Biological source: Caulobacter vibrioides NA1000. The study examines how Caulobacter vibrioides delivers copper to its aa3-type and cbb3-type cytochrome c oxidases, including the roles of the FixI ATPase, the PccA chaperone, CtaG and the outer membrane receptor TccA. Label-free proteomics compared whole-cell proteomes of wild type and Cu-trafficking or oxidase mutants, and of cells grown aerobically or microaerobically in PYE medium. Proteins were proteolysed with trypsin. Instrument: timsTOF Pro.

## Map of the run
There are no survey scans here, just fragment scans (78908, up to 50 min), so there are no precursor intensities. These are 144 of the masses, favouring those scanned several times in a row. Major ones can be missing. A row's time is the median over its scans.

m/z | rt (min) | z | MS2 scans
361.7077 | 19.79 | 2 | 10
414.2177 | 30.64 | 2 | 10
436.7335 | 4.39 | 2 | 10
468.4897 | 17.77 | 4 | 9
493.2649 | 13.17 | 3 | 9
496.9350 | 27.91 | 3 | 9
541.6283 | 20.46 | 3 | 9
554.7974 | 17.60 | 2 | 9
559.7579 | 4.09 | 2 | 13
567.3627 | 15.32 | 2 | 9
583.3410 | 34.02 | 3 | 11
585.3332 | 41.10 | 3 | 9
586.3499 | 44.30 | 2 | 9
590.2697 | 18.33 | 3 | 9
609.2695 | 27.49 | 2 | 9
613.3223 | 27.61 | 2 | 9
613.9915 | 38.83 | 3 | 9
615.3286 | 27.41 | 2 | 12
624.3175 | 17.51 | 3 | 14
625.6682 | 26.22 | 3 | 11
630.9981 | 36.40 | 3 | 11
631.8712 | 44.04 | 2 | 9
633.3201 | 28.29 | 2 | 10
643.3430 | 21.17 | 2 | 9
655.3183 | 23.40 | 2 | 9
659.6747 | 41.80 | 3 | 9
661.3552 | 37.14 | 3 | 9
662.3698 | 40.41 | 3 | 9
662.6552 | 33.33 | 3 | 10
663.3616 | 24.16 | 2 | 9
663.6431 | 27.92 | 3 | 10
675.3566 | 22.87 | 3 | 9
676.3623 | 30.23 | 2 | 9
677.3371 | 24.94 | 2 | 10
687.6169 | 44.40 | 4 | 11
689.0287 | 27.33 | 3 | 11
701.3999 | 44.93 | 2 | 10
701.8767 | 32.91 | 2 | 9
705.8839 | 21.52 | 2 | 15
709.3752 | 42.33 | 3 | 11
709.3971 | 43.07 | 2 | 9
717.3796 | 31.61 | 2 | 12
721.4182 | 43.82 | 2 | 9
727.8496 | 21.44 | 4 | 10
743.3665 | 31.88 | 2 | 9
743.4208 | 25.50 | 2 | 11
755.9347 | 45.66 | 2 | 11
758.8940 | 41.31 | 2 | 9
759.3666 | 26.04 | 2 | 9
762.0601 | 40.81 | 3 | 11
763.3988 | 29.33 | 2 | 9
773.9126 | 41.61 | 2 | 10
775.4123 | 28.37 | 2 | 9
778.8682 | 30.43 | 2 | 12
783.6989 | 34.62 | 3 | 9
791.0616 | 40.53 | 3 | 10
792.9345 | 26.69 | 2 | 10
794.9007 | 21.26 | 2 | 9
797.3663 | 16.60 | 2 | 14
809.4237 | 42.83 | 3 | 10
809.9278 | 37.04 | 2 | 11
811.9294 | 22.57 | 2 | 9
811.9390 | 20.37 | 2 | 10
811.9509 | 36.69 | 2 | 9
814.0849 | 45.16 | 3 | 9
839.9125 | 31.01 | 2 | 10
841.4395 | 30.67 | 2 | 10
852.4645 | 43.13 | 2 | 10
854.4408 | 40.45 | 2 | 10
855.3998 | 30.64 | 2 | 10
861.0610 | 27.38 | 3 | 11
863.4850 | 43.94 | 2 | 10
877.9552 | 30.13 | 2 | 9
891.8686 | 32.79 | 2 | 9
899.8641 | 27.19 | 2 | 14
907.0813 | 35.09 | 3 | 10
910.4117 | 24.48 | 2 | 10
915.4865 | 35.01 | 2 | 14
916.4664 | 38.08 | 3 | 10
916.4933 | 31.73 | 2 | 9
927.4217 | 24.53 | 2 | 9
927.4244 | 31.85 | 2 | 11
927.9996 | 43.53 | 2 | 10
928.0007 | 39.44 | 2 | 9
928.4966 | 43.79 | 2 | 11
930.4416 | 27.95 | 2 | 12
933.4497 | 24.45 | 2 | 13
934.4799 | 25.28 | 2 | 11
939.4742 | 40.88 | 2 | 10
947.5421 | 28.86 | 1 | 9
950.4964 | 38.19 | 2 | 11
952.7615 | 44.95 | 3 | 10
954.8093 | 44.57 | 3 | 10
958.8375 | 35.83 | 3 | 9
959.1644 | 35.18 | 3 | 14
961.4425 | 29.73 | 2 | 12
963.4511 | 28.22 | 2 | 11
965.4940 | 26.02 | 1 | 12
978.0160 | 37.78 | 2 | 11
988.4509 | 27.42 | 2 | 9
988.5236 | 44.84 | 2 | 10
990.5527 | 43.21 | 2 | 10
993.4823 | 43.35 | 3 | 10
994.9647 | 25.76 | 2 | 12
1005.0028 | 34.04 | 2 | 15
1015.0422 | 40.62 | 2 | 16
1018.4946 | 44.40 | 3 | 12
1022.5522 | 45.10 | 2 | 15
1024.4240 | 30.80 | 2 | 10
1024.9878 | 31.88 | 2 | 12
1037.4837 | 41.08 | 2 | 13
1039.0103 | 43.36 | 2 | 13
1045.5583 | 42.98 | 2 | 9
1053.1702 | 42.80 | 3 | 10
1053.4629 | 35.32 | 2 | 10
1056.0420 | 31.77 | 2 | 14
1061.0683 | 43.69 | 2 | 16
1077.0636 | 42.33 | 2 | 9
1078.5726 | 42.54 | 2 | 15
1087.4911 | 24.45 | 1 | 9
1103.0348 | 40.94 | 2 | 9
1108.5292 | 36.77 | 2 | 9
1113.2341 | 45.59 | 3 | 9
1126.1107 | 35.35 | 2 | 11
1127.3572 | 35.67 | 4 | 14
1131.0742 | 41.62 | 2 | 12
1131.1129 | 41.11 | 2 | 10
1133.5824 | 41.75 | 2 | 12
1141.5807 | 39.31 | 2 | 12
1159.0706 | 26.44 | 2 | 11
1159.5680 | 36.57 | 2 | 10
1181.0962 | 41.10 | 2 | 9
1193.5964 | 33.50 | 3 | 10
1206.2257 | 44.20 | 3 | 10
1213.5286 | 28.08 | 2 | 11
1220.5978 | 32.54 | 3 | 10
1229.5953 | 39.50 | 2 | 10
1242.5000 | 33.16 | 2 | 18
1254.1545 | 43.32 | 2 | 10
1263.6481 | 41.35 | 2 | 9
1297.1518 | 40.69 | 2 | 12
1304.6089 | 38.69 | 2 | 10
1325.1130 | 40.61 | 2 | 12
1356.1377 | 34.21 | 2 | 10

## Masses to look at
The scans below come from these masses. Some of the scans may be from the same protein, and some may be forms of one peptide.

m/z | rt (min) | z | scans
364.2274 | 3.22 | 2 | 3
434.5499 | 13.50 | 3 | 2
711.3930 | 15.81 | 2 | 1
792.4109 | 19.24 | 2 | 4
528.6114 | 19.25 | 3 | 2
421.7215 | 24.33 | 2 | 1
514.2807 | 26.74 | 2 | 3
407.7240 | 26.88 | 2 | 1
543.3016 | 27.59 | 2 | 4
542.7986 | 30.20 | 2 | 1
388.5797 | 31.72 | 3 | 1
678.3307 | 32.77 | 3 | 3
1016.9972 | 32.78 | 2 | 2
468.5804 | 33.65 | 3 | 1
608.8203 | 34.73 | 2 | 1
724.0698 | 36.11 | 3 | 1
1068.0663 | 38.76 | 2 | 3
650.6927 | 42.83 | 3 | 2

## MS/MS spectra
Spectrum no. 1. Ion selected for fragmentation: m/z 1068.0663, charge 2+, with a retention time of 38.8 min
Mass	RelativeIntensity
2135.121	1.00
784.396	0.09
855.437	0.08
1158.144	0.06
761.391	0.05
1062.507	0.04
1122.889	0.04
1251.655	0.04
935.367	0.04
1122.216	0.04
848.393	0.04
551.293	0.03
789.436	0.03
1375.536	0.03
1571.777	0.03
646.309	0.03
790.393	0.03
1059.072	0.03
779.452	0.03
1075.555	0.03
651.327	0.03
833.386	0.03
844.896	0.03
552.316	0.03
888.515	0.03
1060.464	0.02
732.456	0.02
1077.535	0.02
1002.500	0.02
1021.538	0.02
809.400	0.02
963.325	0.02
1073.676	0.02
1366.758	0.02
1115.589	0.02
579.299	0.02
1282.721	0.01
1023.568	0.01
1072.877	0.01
Candidate: LAEAGHASALVLFAPASPADAR
Est. probability: 0.60
Other possibilities: n/a
From: Esterase lipase family protein FzeB (fzeB, A0A0H3CDE1), if the peptide is right
Ions assigned: 551.293 -> a6, 579.299 -> b6, 784.396 -> y8, 790.393 -> b9-18, 855.437 -> y9, 1002.500 -> y10, 1059.072 -> precursor-18^2+, 1115.589 -> y11, 2135.121 -> precursor

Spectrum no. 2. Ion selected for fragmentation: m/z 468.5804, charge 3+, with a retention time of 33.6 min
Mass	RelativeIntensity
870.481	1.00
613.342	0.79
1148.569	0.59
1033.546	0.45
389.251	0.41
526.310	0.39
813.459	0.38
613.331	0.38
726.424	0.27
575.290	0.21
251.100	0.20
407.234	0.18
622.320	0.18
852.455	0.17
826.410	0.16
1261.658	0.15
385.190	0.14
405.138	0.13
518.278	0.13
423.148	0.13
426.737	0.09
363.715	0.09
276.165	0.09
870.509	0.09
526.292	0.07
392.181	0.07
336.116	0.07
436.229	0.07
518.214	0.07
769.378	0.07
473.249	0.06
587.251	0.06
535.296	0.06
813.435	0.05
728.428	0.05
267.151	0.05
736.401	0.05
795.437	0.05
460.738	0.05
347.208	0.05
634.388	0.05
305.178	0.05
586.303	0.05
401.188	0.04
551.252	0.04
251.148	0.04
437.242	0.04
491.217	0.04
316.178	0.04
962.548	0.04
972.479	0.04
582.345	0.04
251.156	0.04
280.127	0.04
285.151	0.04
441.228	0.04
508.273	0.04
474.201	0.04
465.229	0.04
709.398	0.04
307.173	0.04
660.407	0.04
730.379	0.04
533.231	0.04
Candidate: AALDYGSLSHLTR
Est. probability: 0.99
Other possibilities: n/a
From: tRNA (cytidine(34)-2'-O)-methyltransferase (trmL, A0A0H3C4U6)
Ions assigned: 251.148 -> HL internal, 276.165 -> y2, 307.173 -> y5^2+, 363.715 -> y6^2+, 389.251 -> y3, 392.181 -> LDY internal, 407.234 -> y7^2+, 423.148 -> DYGS internal, 426.737 -> y8-18^2+, 508.273 -> y9-18^2+, 526.310 -> y4, 613.342 -> y5, 622.320 -> y11-18^2+, 709.398 -> y6-17, 726.424 -> y6, 795.437 -> y7-18, 813.459 -> y7, 852.455 -> y8-18, 870.481 -> y8, 1033.546 -> y9, 1148.569 -> y10, 1261.658 -> y11

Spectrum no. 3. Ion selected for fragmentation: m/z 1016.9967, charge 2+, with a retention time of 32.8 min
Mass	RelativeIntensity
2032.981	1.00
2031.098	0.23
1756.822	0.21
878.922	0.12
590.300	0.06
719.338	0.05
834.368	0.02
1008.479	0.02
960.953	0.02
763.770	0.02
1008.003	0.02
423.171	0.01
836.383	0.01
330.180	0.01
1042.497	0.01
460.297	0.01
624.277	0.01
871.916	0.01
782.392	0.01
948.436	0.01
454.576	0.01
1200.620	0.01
Candidate: IYPNNAHYLIDEPNTMK
Est. probability: 0.90
Other possibilities: n/a
From: Esterase lipase family protein FzeB (fzeB, A0A0H3CDE1)
Ions assigned: 590.300 -> y5, 719.338 -> y6, 834.368 -> y7, 878.922 -> y15^2+, 1008.003 -> precursor-18^2+, 1008.479 -> precursor-17^2+, 1756.822 -> y15, 2032.981 -> precursor

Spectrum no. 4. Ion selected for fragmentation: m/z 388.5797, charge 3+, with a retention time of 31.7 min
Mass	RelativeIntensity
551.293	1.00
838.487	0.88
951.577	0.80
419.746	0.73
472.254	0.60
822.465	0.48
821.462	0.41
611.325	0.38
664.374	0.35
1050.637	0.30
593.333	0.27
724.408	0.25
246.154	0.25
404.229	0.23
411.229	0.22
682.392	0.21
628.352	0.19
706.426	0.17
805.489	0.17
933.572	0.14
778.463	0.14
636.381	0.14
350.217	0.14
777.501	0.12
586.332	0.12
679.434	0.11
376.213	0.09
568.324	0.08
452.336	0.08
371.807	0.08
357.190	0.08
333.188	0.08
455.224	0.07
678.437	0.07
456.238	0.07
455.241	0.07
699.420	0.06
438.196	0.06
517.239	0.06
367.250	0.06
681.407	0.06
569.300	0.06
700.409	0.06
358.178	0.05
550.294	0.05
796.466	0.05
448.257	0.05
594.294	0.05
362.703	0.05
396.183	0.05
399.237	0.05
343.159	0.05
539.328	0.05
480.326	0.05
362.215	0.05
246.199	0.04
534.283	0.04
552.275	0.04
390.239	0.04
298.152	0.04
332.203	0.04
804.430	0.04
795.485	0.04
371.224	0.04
Candidate: IVIPIRPEAR
Est. probability: 0.99
Other possibilities: n/a
From: tRNA (cytidine(34)-2'-O)-methyltransferase (trmL, A0A0H3C4U6)
Ions assigned: 246.154 -> y2, 357.190 -> y3-18, 358.178 -> y3-17, 362.215 -> y6-18^2+, 362.703 -> y6-17^2+, 371.224 -> y6^2+, 411.229 -> y7-17^2+, 419.746 -> y7^2+, 455.224 -> y4-17, 472.254 -> y4, 480.326 -> IPIR internal, 611.325 -> y5-17, 628.352 -> y5, 664.374 -> PIRPEA internal, 724.408 -> y6-17, 821.462 -> y7-17, 838.487 -> y7, 933.572 -> y8-18, 951.577 -> y8, 1050.637 -> y9

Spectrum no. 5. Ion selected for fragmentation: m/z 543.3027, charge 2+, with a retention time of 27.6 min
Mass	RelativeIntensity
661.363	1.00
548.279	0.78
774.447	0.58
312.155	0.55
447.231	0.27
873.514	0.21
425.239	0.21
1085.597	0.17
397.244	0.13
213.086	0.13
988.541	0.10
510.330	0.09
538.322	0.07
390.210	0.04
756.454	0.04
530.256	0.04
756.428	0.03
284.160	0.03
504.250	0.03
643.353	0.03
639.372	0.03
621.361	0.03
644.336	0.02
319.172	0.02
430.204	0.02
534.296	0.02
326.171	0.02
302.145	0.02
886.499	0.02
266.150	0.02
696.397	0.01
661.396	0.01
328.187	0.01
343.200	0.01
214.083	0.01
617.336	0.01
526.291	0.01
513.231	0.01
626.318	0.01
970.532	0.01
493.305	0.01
Candidate: PDVILTGASGR
Est. probability: 0.99
Other possibilities: n/a
From: Alpha/beta hydrolase family protein (CCNA_01943, A0A0H3C8L2)
Ions assigned: 213.086 -> b2, 284.160 -> a3, 302.145 -> y3-17, 312.155 -> b3, 319.172 -> y3, 328.187 -> DVI internal, 343.200 -> LTGA internal, 390.210 -> y4, 397.244 -> a4, 425.239 -> b4, 430.204 -> y5-17, 447.231 -> y5, 510.330 -> a5, 534.296 -> precursor-18^2+, 538.322 -> b5, 548.279 -> y6, 621.361 -> b6-18, 639.372 -> b6, 643.353 -> y7-18, 644.336 -> y7-17, 661.363 -> y7, 696.397 -> b7, 774.447 -> y8, 873.514 -> y9, 970.532 -> y10-18, 988.541 -> y10, 1085.597 -> precursor

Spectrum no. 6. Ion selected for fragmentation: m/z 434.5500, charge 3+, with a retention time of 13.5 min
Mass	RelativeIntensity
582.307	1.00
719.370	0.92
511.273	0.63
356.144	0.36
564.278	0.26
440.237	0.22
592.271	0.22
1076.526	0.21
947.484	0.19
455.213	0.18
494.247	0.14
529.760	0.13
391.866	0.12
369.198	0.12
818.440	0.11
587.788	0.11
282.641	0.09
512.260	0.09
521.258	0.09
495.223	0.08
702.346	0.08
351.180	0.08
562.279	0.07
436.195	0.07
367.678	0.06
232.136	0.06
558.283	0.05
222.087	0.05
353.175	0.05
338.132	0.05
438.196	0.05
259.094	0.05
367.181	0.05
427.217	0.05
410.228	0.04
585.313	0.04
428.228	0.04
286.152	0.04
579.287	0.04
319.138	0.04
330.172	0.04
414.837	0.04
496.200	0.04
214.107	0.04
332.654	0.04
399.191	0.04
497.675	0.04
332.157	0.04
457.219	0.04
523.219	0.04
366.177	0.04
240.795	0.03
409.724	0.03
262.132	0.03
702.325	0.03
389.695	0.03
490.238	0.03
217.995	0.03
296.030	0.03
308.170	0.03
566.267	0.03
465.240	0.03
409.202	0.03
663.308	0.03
Candidate: GAPEEVHAAAHGR
Est. probability: 0.99
Other possibilities: n/a
From: tRNA (cytidine(34)-2'-O)-methyltransferase (trmL, A0A0H3C4U6)
Ions assigned: 259.094 -> EE internal, 308.170 -> VHA internal, 338.132 -> PEE-18 internal, 351.180 -> HAAA internal, 356.144 -> PEE internal, 366.177 -> EVH internal, 369.198 -> y3, 391.866 -> y11^3+, 409.724 -> y8^2+, 440.237 -> y4, 455.213 -> PEEV internal, 465.240 -> y9-18^2+, 494.247 -> y5-17, 495.223 -> EEVH internal, 511.273 -> y5, 529.760 -> y10-18^2+, 582.307 -> y6, 592.271 -> PEEVH internal, 663.308 -> PEEVHA internal, 702.325 -> b7-18, 702.346 -> y7-17, 719.370 -> y7, 818.440 -> y8, 947.484 -> y9, 1076.526 -> y10

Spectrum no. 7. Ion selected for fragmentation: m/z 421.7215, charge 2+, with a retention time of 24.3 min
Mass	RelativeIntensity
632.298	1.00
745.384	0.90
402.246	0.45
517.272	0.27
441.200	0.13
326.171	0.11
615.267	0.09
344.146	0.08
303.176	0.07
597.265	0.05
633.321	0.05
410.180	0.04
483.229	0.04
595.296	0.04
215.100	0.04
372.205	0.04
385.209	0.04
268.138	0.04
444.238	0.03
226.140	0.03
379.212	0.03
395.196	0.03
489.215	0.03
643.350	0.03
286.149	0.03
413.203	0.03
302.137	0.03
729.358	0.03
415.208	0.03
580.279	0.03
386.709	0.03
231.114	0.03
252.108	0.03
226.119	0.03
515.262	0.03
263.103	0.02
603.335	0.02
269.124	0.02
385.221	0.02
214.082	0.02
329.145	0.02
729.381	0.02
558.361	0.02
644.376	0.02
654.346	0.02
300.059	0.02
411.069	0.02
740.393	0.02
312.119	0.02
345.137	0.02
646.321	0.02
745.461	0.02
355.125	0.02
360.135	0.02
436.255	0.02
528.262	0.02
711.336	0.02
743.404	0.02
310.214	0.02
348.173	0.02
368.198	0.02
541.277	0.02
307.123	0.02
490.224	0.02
Candidate: PLDDVQR
Est. probability: 0.99
Other possibilities: n/a
From: Esterase lipase family protein FzeB (fzeB, A0A0H3CDE1)
Ions assigned: 215.100 -> DV internal, 286.149 -> y2-17, 303.176 -> y2, 326.171 -> b3, 344.146 -> LDD internal, 385.221 -> y3-17, 402.246 -> y3, 413.203 -> precursor-17^2+, 441.200 -> b4, 517.272 -> y4, 615.267 -> y5-17, 632.298 -> y5, 745.384 -> y6

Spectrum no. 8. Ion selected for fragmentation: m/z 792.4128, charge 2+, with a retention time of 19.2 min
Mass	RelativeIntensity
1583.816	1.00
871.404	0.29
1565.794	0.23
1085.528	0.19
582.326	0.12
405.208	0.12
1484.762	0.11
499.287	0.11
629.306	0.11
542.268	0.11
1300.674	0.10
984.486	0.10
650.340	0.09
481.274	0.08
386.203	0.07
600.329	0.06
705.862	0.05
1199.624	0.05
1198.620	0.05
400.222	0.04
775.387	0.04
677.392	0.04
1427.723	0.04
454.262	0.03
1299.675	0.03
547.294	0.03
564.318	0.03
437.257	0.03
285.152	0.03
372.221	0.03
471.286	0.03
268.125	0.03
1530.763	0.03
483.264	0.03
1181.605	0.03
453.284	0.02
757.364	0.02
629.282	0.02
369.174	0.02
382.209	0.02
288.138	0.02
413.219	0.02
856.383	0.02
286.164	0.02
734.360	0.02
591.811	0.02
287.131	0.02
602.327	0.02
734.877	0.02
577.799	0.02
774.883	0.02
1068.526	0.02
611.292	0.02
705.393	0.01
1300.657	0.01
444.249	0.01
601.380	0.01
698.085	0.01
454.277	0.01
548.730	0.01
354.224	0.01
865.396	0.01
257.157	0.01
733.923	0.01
Candidate: VGQTLTINQSHGGSGK
Est. probability: 0.99
Other possibilities: n/a
From: ABC-type sulfate transport system, periplasmic component (CCNA_00288, A0A0H3C475)
Ions assigned: 257.157 -> a3, 268.125 -> b3-17, 285.152 -> b3, 369.174 -> b4-17, 386.203 -> b4, 400.222 -> GQTL internal, 405.208 -> y5, 481.274 -> b5-18, 499.287 -> b5, 542.268 -> y6, 582.326 -> b6-18, 600.329 -> b6, 611.292 -> y7-18, 629.306 -> y7, 650.340 -> y13^2+, 705.862 -> y14-17^2+, 734.360 -> y15-17^2+, 757.364 -> y8, 871.404 -> y9, 984.486 -> y10, 1068.526 -> y11-17, 1085.528 -> y11, 1181.605 -> y12-17, 1198.620 -> y12, 1199.624 -> y12 M+1, 1299.675 -> y13, 1427.723 -> y14, 1484.762 -> y15, 1583.816 -> precursor

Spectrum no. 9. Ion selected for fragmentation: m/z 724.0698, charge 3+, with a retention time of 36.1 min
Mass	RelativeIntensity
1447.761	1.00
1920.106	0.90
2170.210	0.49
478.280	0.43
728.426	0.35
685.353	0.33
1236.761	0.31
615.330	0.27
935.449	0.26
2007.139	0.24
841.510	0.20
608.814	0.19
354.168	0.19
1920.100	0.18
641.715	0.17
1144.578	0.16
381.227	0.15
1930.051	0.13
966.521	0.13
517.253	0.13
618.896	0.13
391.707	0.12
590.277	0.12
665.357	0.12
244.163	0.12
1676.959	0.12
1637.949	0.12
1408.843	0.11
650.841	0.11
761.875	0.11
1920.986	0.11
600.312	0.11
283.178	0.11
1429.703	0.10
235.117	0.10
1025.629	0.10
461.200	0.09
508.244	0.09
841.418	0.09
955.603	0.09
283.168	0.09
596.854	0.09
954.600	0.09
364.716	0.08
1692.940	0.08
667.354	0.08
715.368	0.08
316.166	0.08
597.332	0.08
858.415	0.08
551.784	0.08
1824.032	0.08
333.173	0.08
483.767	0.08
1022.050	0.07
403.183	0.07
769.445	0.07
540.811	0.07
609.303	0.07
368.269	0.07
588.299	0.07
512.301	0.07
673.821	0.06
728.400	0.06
Candidate: YSPGKTETAPIALILHPHPK
Est. probability: 0.99
Other possibilities: n/a
From: Alpha/beta hydrolase family protein (CCNA_01943, A0A0H3C8L2)
Ions assigned: 244.163 -> y2, 283.178 -> PGK internal, 364.716 -> y6^2+, 381.227 -> y3, 403.183 -> TETA internal, 478.280 -> y4, 508.244 -> b10-17^2+, 600.312 -> b12-17^2+, 608.814 -> b12^2+, 615.330 -> y5, 665.357 -> b13^2+, 728.426 -> y6, 769.445 -> b15-18^2+, 841.510 -> y7, 935.449 -> b9, 954.600 -> y8, 955.603 -> y8 M+1, 1025.629 -> y9, 1637.949 -> y15, 1692.940 -> b16, 1920.106 -> y18, 2007.139 -> y19, 2170.210 -> precursor

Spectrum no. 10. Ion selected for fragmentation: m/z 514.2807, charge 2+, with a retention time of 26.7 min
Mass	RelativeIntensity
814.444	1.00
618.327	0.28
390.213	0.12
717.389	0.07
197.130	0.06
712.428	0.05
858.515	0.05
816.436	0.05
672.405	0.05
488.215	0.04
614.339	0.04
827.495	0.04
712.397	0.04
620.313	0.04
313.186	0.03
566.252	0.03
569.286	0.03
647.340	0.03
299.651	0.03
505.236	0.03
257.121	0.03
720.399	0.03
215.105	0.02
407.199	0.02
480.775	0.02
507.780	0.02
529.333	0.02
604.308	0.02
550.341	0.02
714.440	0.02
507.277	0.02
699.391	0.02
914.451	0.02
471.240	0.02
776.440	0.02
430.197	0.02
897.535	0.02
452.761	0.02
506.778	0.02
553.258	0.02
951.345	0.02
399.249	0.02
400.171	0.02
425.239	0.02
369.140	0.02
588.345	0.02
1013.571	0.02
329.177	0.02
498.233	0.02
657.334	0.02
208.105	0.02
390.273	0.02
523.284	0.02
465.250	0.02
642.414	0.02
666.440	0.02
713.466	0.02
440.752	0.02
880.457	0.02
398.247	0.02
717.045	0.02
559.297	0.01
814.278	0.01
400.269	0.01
Candidate: NVPVLDSGAR
Est. probability: 0.99
Other possibilities: n/a
From: ABC-type sulfate transport system, periplasmic component (CCNA_00288, A0A0H3C475)
Ions assigned: 197.130 -> VP internal, 390.213 -> y4, 425.239 -> PVLD internal, 488.215 -> y5-17, 505.236 -> y5, 618.327 -> y6, 699.391 -> y7-18, 717.389 -> y7, 814.444 -> y8

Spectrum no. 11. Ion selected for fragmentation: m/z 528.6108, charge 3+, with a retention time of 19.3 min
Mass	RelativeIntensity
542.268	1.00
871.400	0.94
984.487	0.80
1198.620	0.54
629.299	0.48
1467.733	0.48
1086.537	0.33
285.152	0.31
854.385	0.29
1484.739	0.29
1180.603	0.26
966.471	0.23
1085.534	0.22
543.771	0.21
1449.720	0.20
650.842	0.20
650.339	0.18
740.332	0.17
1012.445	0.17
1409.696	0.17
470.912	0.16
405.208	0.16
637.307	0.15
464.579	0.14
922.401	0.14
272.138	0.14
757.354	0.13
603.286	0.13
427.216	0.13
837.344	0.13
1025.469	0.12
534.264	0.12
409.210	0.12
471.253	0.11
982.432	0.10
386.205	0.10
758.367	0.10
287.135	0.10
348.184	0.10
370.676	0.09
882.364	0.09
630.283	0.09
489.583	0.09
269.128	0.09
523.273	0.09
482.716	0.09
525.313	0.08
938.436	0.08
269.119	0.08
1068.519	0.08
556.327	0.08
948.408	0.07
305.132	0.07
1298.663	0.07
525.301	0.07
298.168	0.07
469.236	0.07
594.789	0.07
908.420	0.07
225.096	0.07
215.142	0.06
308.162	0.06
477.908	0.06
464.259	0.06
Same neutral mass as scan 8, at another charge and at about the same time. The peaks in common include that scan's y7, y8, y9, y10, y11, y12, y13^2+ and y15.
Candidate: VGQTLTINQSHGGSGK
Est. probability: 0.99
Other possibilities: n/a
From: ABC-type sulfate transport system, periplasmic component (CCNA_00288, A0A0H3C475)
Ions assigned: 225.096 -> SH internal, 285.152 -> b3, 287.135 -> GQT internal, 348.184 -> y4, 370.676 -> y8-17^2+, 386.205 -> b4, 405.208 -> y5, 534.264 -> y11-18^2+, 542.268 -> y6, 629.299 -> y7, 650.339 -> y13^2+, 650.842 -> y13^2+ M+1, 740.332 -> y8-17, 757.354 -> y8, 854.385 -> y9-17, 871.400 -> y9, 966.471 -> y10-18, 984.487 -> y10, 1068.519 -> y11-17, 1085.534 -> y11, 1180.603 -> y12-18, 1198.620 -> y12, 1409.696 -> y14-18, 1467.733 -> y15-17, 1484.739 -> y15

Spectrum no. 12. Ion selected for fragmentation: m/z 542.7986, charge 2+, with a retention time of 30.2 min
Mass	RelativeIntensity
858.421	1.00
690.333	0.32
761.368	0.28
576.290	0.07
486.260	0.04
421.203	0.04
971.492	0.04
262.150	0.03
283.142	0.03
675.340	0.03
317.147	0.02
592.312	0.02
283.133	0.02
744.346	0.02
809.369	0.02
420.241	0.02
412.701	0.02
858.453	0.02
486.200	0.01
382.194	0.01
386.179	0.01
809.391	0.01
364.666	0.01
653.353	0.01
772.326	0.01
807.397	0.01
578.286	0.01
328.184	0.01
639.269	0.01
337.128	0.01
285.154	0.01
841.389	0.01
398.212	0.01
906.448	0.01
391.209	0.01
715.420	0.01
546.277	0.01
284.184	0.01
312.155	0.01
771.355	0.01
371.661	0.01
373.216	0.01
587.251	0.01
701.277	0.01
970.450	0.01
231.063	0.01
Candidate: LLPANWQSR
Est. probability: 0.99
Other possibilities: n/a
From: ABC-type sulfate transport system, periplasmic component (CCNA_00288, A0A0H3C475)
Ions assigned: 262.150 -> y2, 283.142 -> PAN internal, 421.203 -> y7-17^2+, 486.260 -> y8^2+, 576.290 -> y4, 690.333 -> y5, 744.346 -> y6-17, 761.368 -> y6, 841.389 -> y7-17, 858.421 -> y7, 971.492 -> y8

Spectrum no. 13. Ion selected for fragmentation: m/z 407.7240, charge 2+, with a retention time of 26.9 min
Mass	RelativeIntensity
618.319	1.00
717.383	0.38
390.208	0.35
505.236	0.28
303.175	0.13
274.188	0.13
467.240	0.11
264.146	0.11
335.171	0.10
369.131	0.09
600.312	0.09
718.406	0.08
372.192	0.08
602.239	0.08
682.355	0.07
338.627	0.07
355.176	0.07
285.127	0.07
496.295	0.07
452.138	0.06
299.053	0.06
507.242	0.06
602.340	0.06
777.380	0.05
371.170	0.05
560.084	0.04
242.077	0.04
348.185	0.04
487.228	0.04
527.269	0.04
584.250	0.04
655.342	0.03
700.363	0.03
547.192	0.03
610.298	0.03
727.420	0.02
Compared with scan 10, this peptide measures about 213.11 Da lighter. Recurring here: that scan's y4, y5, y6 and y7.
Candidate: PVLDSGAR
Est. probability: 0.99
Other possibilities: n/a
From: ABC-type sulfate transport system, periplasmic component (CCNA_00288, A0A0H3C475)
Ions assigned: 303.175 -> y3, 390.208 -> y4, 487.228 -> y5-18, 505.236 -> y5, 600.312 -> y6-18, 618.319 -> y6, 700.363 -> y7-17, 717.383 -> y7

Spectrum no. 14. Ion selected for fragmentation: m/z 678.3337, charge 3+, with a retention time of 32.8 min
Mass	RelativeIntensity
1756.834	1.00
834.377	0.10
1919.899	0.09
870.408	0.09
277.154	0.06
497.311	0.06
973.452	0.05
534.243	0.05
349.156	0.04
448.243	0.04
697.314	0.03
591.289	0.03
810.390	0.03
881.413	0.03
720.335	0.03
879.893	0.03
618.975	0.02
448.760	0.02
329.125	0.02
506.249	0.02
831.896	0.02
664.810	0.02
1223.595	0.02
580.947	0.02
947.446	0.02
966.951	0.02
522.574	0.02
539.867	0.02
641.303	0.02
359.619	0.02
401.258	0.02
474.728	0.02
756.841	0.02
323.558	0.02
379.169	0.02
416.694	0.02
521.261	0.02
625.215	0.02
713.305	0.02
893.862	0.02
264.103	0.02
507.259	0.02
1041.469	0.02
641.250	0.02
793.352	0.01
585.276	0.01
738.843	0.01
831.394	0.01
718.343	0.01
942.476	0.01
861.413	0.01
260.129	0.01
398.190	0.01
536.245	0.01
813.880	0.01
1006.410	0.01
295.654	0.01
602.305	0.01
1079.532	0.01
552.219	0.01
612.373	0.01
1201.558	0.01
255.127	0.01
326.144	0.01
Candidate: IYPNNAHYLIDEPNTMK
Est. probability: 0.99
Other possibilities: n/a
From: Esterase lipase family protein FzeB (fzeB, A0A0H3CDE1)
Ions assigned: 277.154 -> b2, 295.654 -> y5^2+, 326.144 -> PNN internal, 534.243 -> PNNAH internal, 585.276 -> b5-17, 793.352 -> b7-17, 810.390 -> b7, 834.377 -> y7, 870.408 -> y15-17^2+, 947.446 -> y8, 973.452 -> b8, 1223.595 -> y10, 1756.834 -> y15, 1919.899 -> y16

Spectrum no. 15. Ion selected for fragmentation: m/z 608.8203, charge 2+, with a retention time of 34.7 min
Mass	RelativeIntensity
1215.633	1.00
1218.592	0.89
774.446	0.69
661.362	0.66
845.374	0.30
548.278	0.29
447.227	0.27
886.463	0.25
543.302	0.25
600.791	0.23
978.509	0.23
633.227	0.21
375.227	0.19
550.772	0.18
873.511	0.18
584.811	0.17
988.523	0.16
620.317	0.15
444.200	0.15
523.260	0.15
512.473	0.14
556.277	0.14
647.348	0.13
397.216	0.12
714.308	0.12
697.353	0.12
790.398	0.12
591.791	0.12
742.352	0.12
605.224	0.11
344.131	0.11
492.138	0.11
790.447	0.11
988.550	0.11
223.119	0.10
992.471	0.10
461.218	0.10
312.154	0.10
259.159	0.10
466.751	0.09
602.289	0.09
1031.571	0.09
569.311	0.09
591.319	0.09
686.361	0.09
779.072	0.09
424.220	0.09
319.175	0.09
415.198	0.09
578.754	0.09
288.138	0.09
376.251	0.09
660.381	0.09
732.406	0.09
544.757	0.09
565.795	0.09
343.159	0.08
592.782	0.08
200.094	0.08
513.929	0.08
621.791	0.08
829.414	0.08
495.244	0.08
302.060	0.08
Relative to scan 5, this peptide measures about 131.04 Da heavier. Shared peaks include scan 5's y3, y5, y6, y7, y8, y9 and y10. Moved by the same mass: scan 5's b2 to 344.131 (b3 here), b4 to 556.277 (b5 here).
Candidate: MPDVILTGASGR
Est. probability: 0.99
Other possibilities: n/a
From: Alpha/beta hydrolase family protein (CCNA_01943, A0A0H3C8L2)
Ions assigned: 312.154 -> PDV internal, 319.175 -> y3, 344.131 -> b3, 447.227 -> y5, 543.302 -> y11^2+, 548.278 -> y6, 556.277 -> b5, 661.362 -> y7, 774.446 -> y8, 873.511 -> y9, 988.550 -> y10

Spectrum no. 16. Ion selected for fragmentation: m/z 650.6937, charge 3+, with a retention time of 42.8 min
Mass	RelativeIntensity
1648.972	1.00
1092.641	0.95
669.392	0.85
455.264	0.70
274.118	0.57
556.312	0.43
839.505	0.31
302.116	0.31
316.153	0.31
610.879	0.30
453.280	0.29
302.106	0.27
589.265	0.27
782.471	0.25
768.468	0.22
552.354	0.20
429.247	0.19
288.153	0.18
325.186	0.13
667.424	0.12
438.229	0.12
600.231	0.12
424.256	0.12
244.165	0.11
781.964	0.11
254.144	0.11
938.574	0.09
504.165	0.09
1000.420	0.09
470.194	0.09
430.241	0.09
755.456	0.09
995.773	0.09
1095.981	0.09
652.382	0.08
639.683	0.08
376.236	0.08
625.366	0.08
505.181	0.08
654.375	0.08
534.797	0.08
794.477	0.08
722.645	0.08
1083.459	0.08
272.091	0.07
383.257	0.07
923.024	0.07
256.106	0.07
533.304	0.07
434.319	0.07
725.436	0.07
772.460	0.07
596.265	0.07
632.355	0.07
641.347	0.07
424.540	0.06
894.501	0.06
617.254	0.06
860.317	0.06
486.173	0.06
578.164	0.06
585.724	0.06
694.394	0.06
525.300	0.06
Candidate: DWSDLIKPGVAVITPNPK
Est. probability: 0.99
Other possibilities: n/a
From: ABC-type sulfate transport system, periplasmic component (CCNA_00288, A0A0H3C475)
Ions assigned: 244.165 -> y2, 274.118 -> a2, 302.116 -> b2, 316.153 -> SDL internal, 424.256 -> PGVAV internal, 438.229 -> y4-17, 455.264 -> y4, 486.173 -> b4-18, 504.165 -> b4, 556.312 -> y5, 589.265 -> a5, 610.879 -> y12^2+, 617.254 -> b5, 632.355 -> b12-18^2+, 641.347 -> b12^2+, 652.382 -> y6-17, 667.424 -> y13^2+, 669.392 -> y6, 768.468 -> y7, 772.460 -> y15-18^2+, 839.505 -> y8, 938.574 -> y9, 1092.641 -> y11, 1648.972 -> y16

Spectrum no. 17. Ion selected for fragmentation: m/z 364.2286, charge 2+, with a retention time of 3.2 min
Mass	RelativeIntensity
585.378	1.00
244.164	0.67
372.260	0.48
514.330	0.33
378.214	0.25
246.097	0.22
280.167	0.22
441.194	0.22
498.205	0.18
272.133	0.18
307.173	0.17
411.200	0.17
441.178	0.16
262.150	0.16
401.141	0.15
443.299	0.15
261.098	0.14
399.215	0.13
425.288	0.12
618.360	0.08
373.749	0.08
Candidate: AAAAAKPK
Est. probability: 0.99
Other possibilities: n/a
From: Esterase lipase family protein FzeB (fzeB, A0A0H3CDE1)
Ions assigned: 244.164 -> y2, 372.260 -> y3, 425.288 -> y4-18, 443.299 -> y4, 514.330 -> y5, 585.378 -> y6

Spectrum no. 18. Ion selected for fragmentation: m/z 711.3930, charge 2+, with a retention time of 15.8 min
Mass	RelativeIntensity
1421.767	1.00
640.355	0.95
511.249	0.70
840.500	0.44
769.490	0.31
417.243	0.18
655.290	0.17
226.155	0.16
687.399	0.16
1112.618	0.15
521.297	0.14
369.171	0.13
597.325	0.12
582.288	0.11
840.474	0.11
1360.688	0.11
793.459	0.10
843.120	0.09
Candidate: AAPAAEAPAKSAAAPK
Est. probability: 0.60
Other possibilities: n/a
From: Esterase lipase family protein FzeB (fzeB, A0A0H3CDE1), if the peptide is right
Ions assigned: 226.155 -> y2-18, 511.249 -> b6, 582.288 -> b7, 640.355 -> y14^2+, 840.500 -> y9, 1421.767 -> precursor

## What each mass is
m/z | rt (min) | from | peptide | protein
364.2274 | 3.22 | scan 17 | AAAAAKPK | fzeB
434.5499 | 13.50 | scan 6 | GAPEEVHAAAHGR | trmL
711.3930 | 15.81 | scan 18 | AAPAAEAPAKSAAAPK (uncertain) | fzeB, if the peptide is right
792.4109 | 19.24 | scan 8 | VGQTLTINQSHGGSGK | ABC-type sulfate transport system, periplasmic component (A0A0H3C475)
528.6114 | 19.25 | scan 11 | VGQTLTINQSHGGSGK | ABC-type sulfate transport system, periplasmic component (A0A0H3C475)
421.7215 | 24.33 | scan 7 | PLDDVQR | fzeB
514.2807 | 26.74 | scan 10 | NVPVLDSGAR | ABC-type sulfate transport system, periplasmic component (A0A0H3C475)
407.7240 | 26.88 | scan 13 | PVLDSGAR | ABC-type sulfate transport system, periplasmic component (A0A0H3C475)
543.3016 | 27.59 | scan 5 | PDVILTGASGR | Alpha/beta hydrolase family protein (A0A0H3C8L2)
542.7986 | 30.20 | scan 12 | LLPANWQSR | ABC-type sulfate transport system, periplasmic component (A0A0H3C475)
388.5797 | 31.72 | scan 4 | IVIPIRPEAR | trmL
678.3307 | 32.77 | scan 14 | IYPNNAHYLIDEPNTMK | fzeB
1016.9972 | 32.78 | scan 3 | IYPNNAHYLIDEPNTMK | fzeB
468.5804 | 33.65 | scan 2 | AALDYGSLSHLTR | trmL
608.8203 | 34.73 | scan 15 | MPDVILTGASGR | Alpha/beta hydrolase family protein (A0A0H3C8L2)
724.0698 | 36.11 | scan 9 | YSPGKTETAPIALILHPHPK | Alpha/beta hydrolase family protein (A0A0H3C8L2)
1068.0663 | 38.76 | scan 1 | LAEAGHASALVLFAPASPADAR (uncertain) | fzeB, if the peptide is right
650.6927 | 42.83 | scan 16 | DWSDLIKPGVAVITPNPK | ABC-type sulfate transport system, periplasmic component (A0A0H3C475)

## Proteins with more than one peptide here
- Scans 2, 4 and 6: 3 peptides of tRNA (cytidine(34)-2'-O)-methyltransferase (trmL, A0A0H3C4U6). These scans cover residues 46-58 and 106-128 of its 154 residues.
- Scans 3, 7, 14 and 17: 3 peptides of Esterase lipase family protein FzeB (fzeB, A0A0H3CDE1). These scans cover residues 211-217, 229-245 and 361-368 of its 438 residues. Scans 1 and 18 may belong here too.
- Scans 5, 9 and 15: 3 peptides of Alpha/beta hydrolase family protein (CCNA_01943, A0A0H3C8L2). These scans cover residues 1-12 and 17-36 of its 216 residues.
- Scans 8, 10, 11, 12, 13 and 16: 5 peptides of ABC-type sulfate transport system, periplasmic component (CCNA_00288, A0A0H3C475). These scans cover residues 70-85, 116-124, 150-167 and 204-213 of its 349 residues.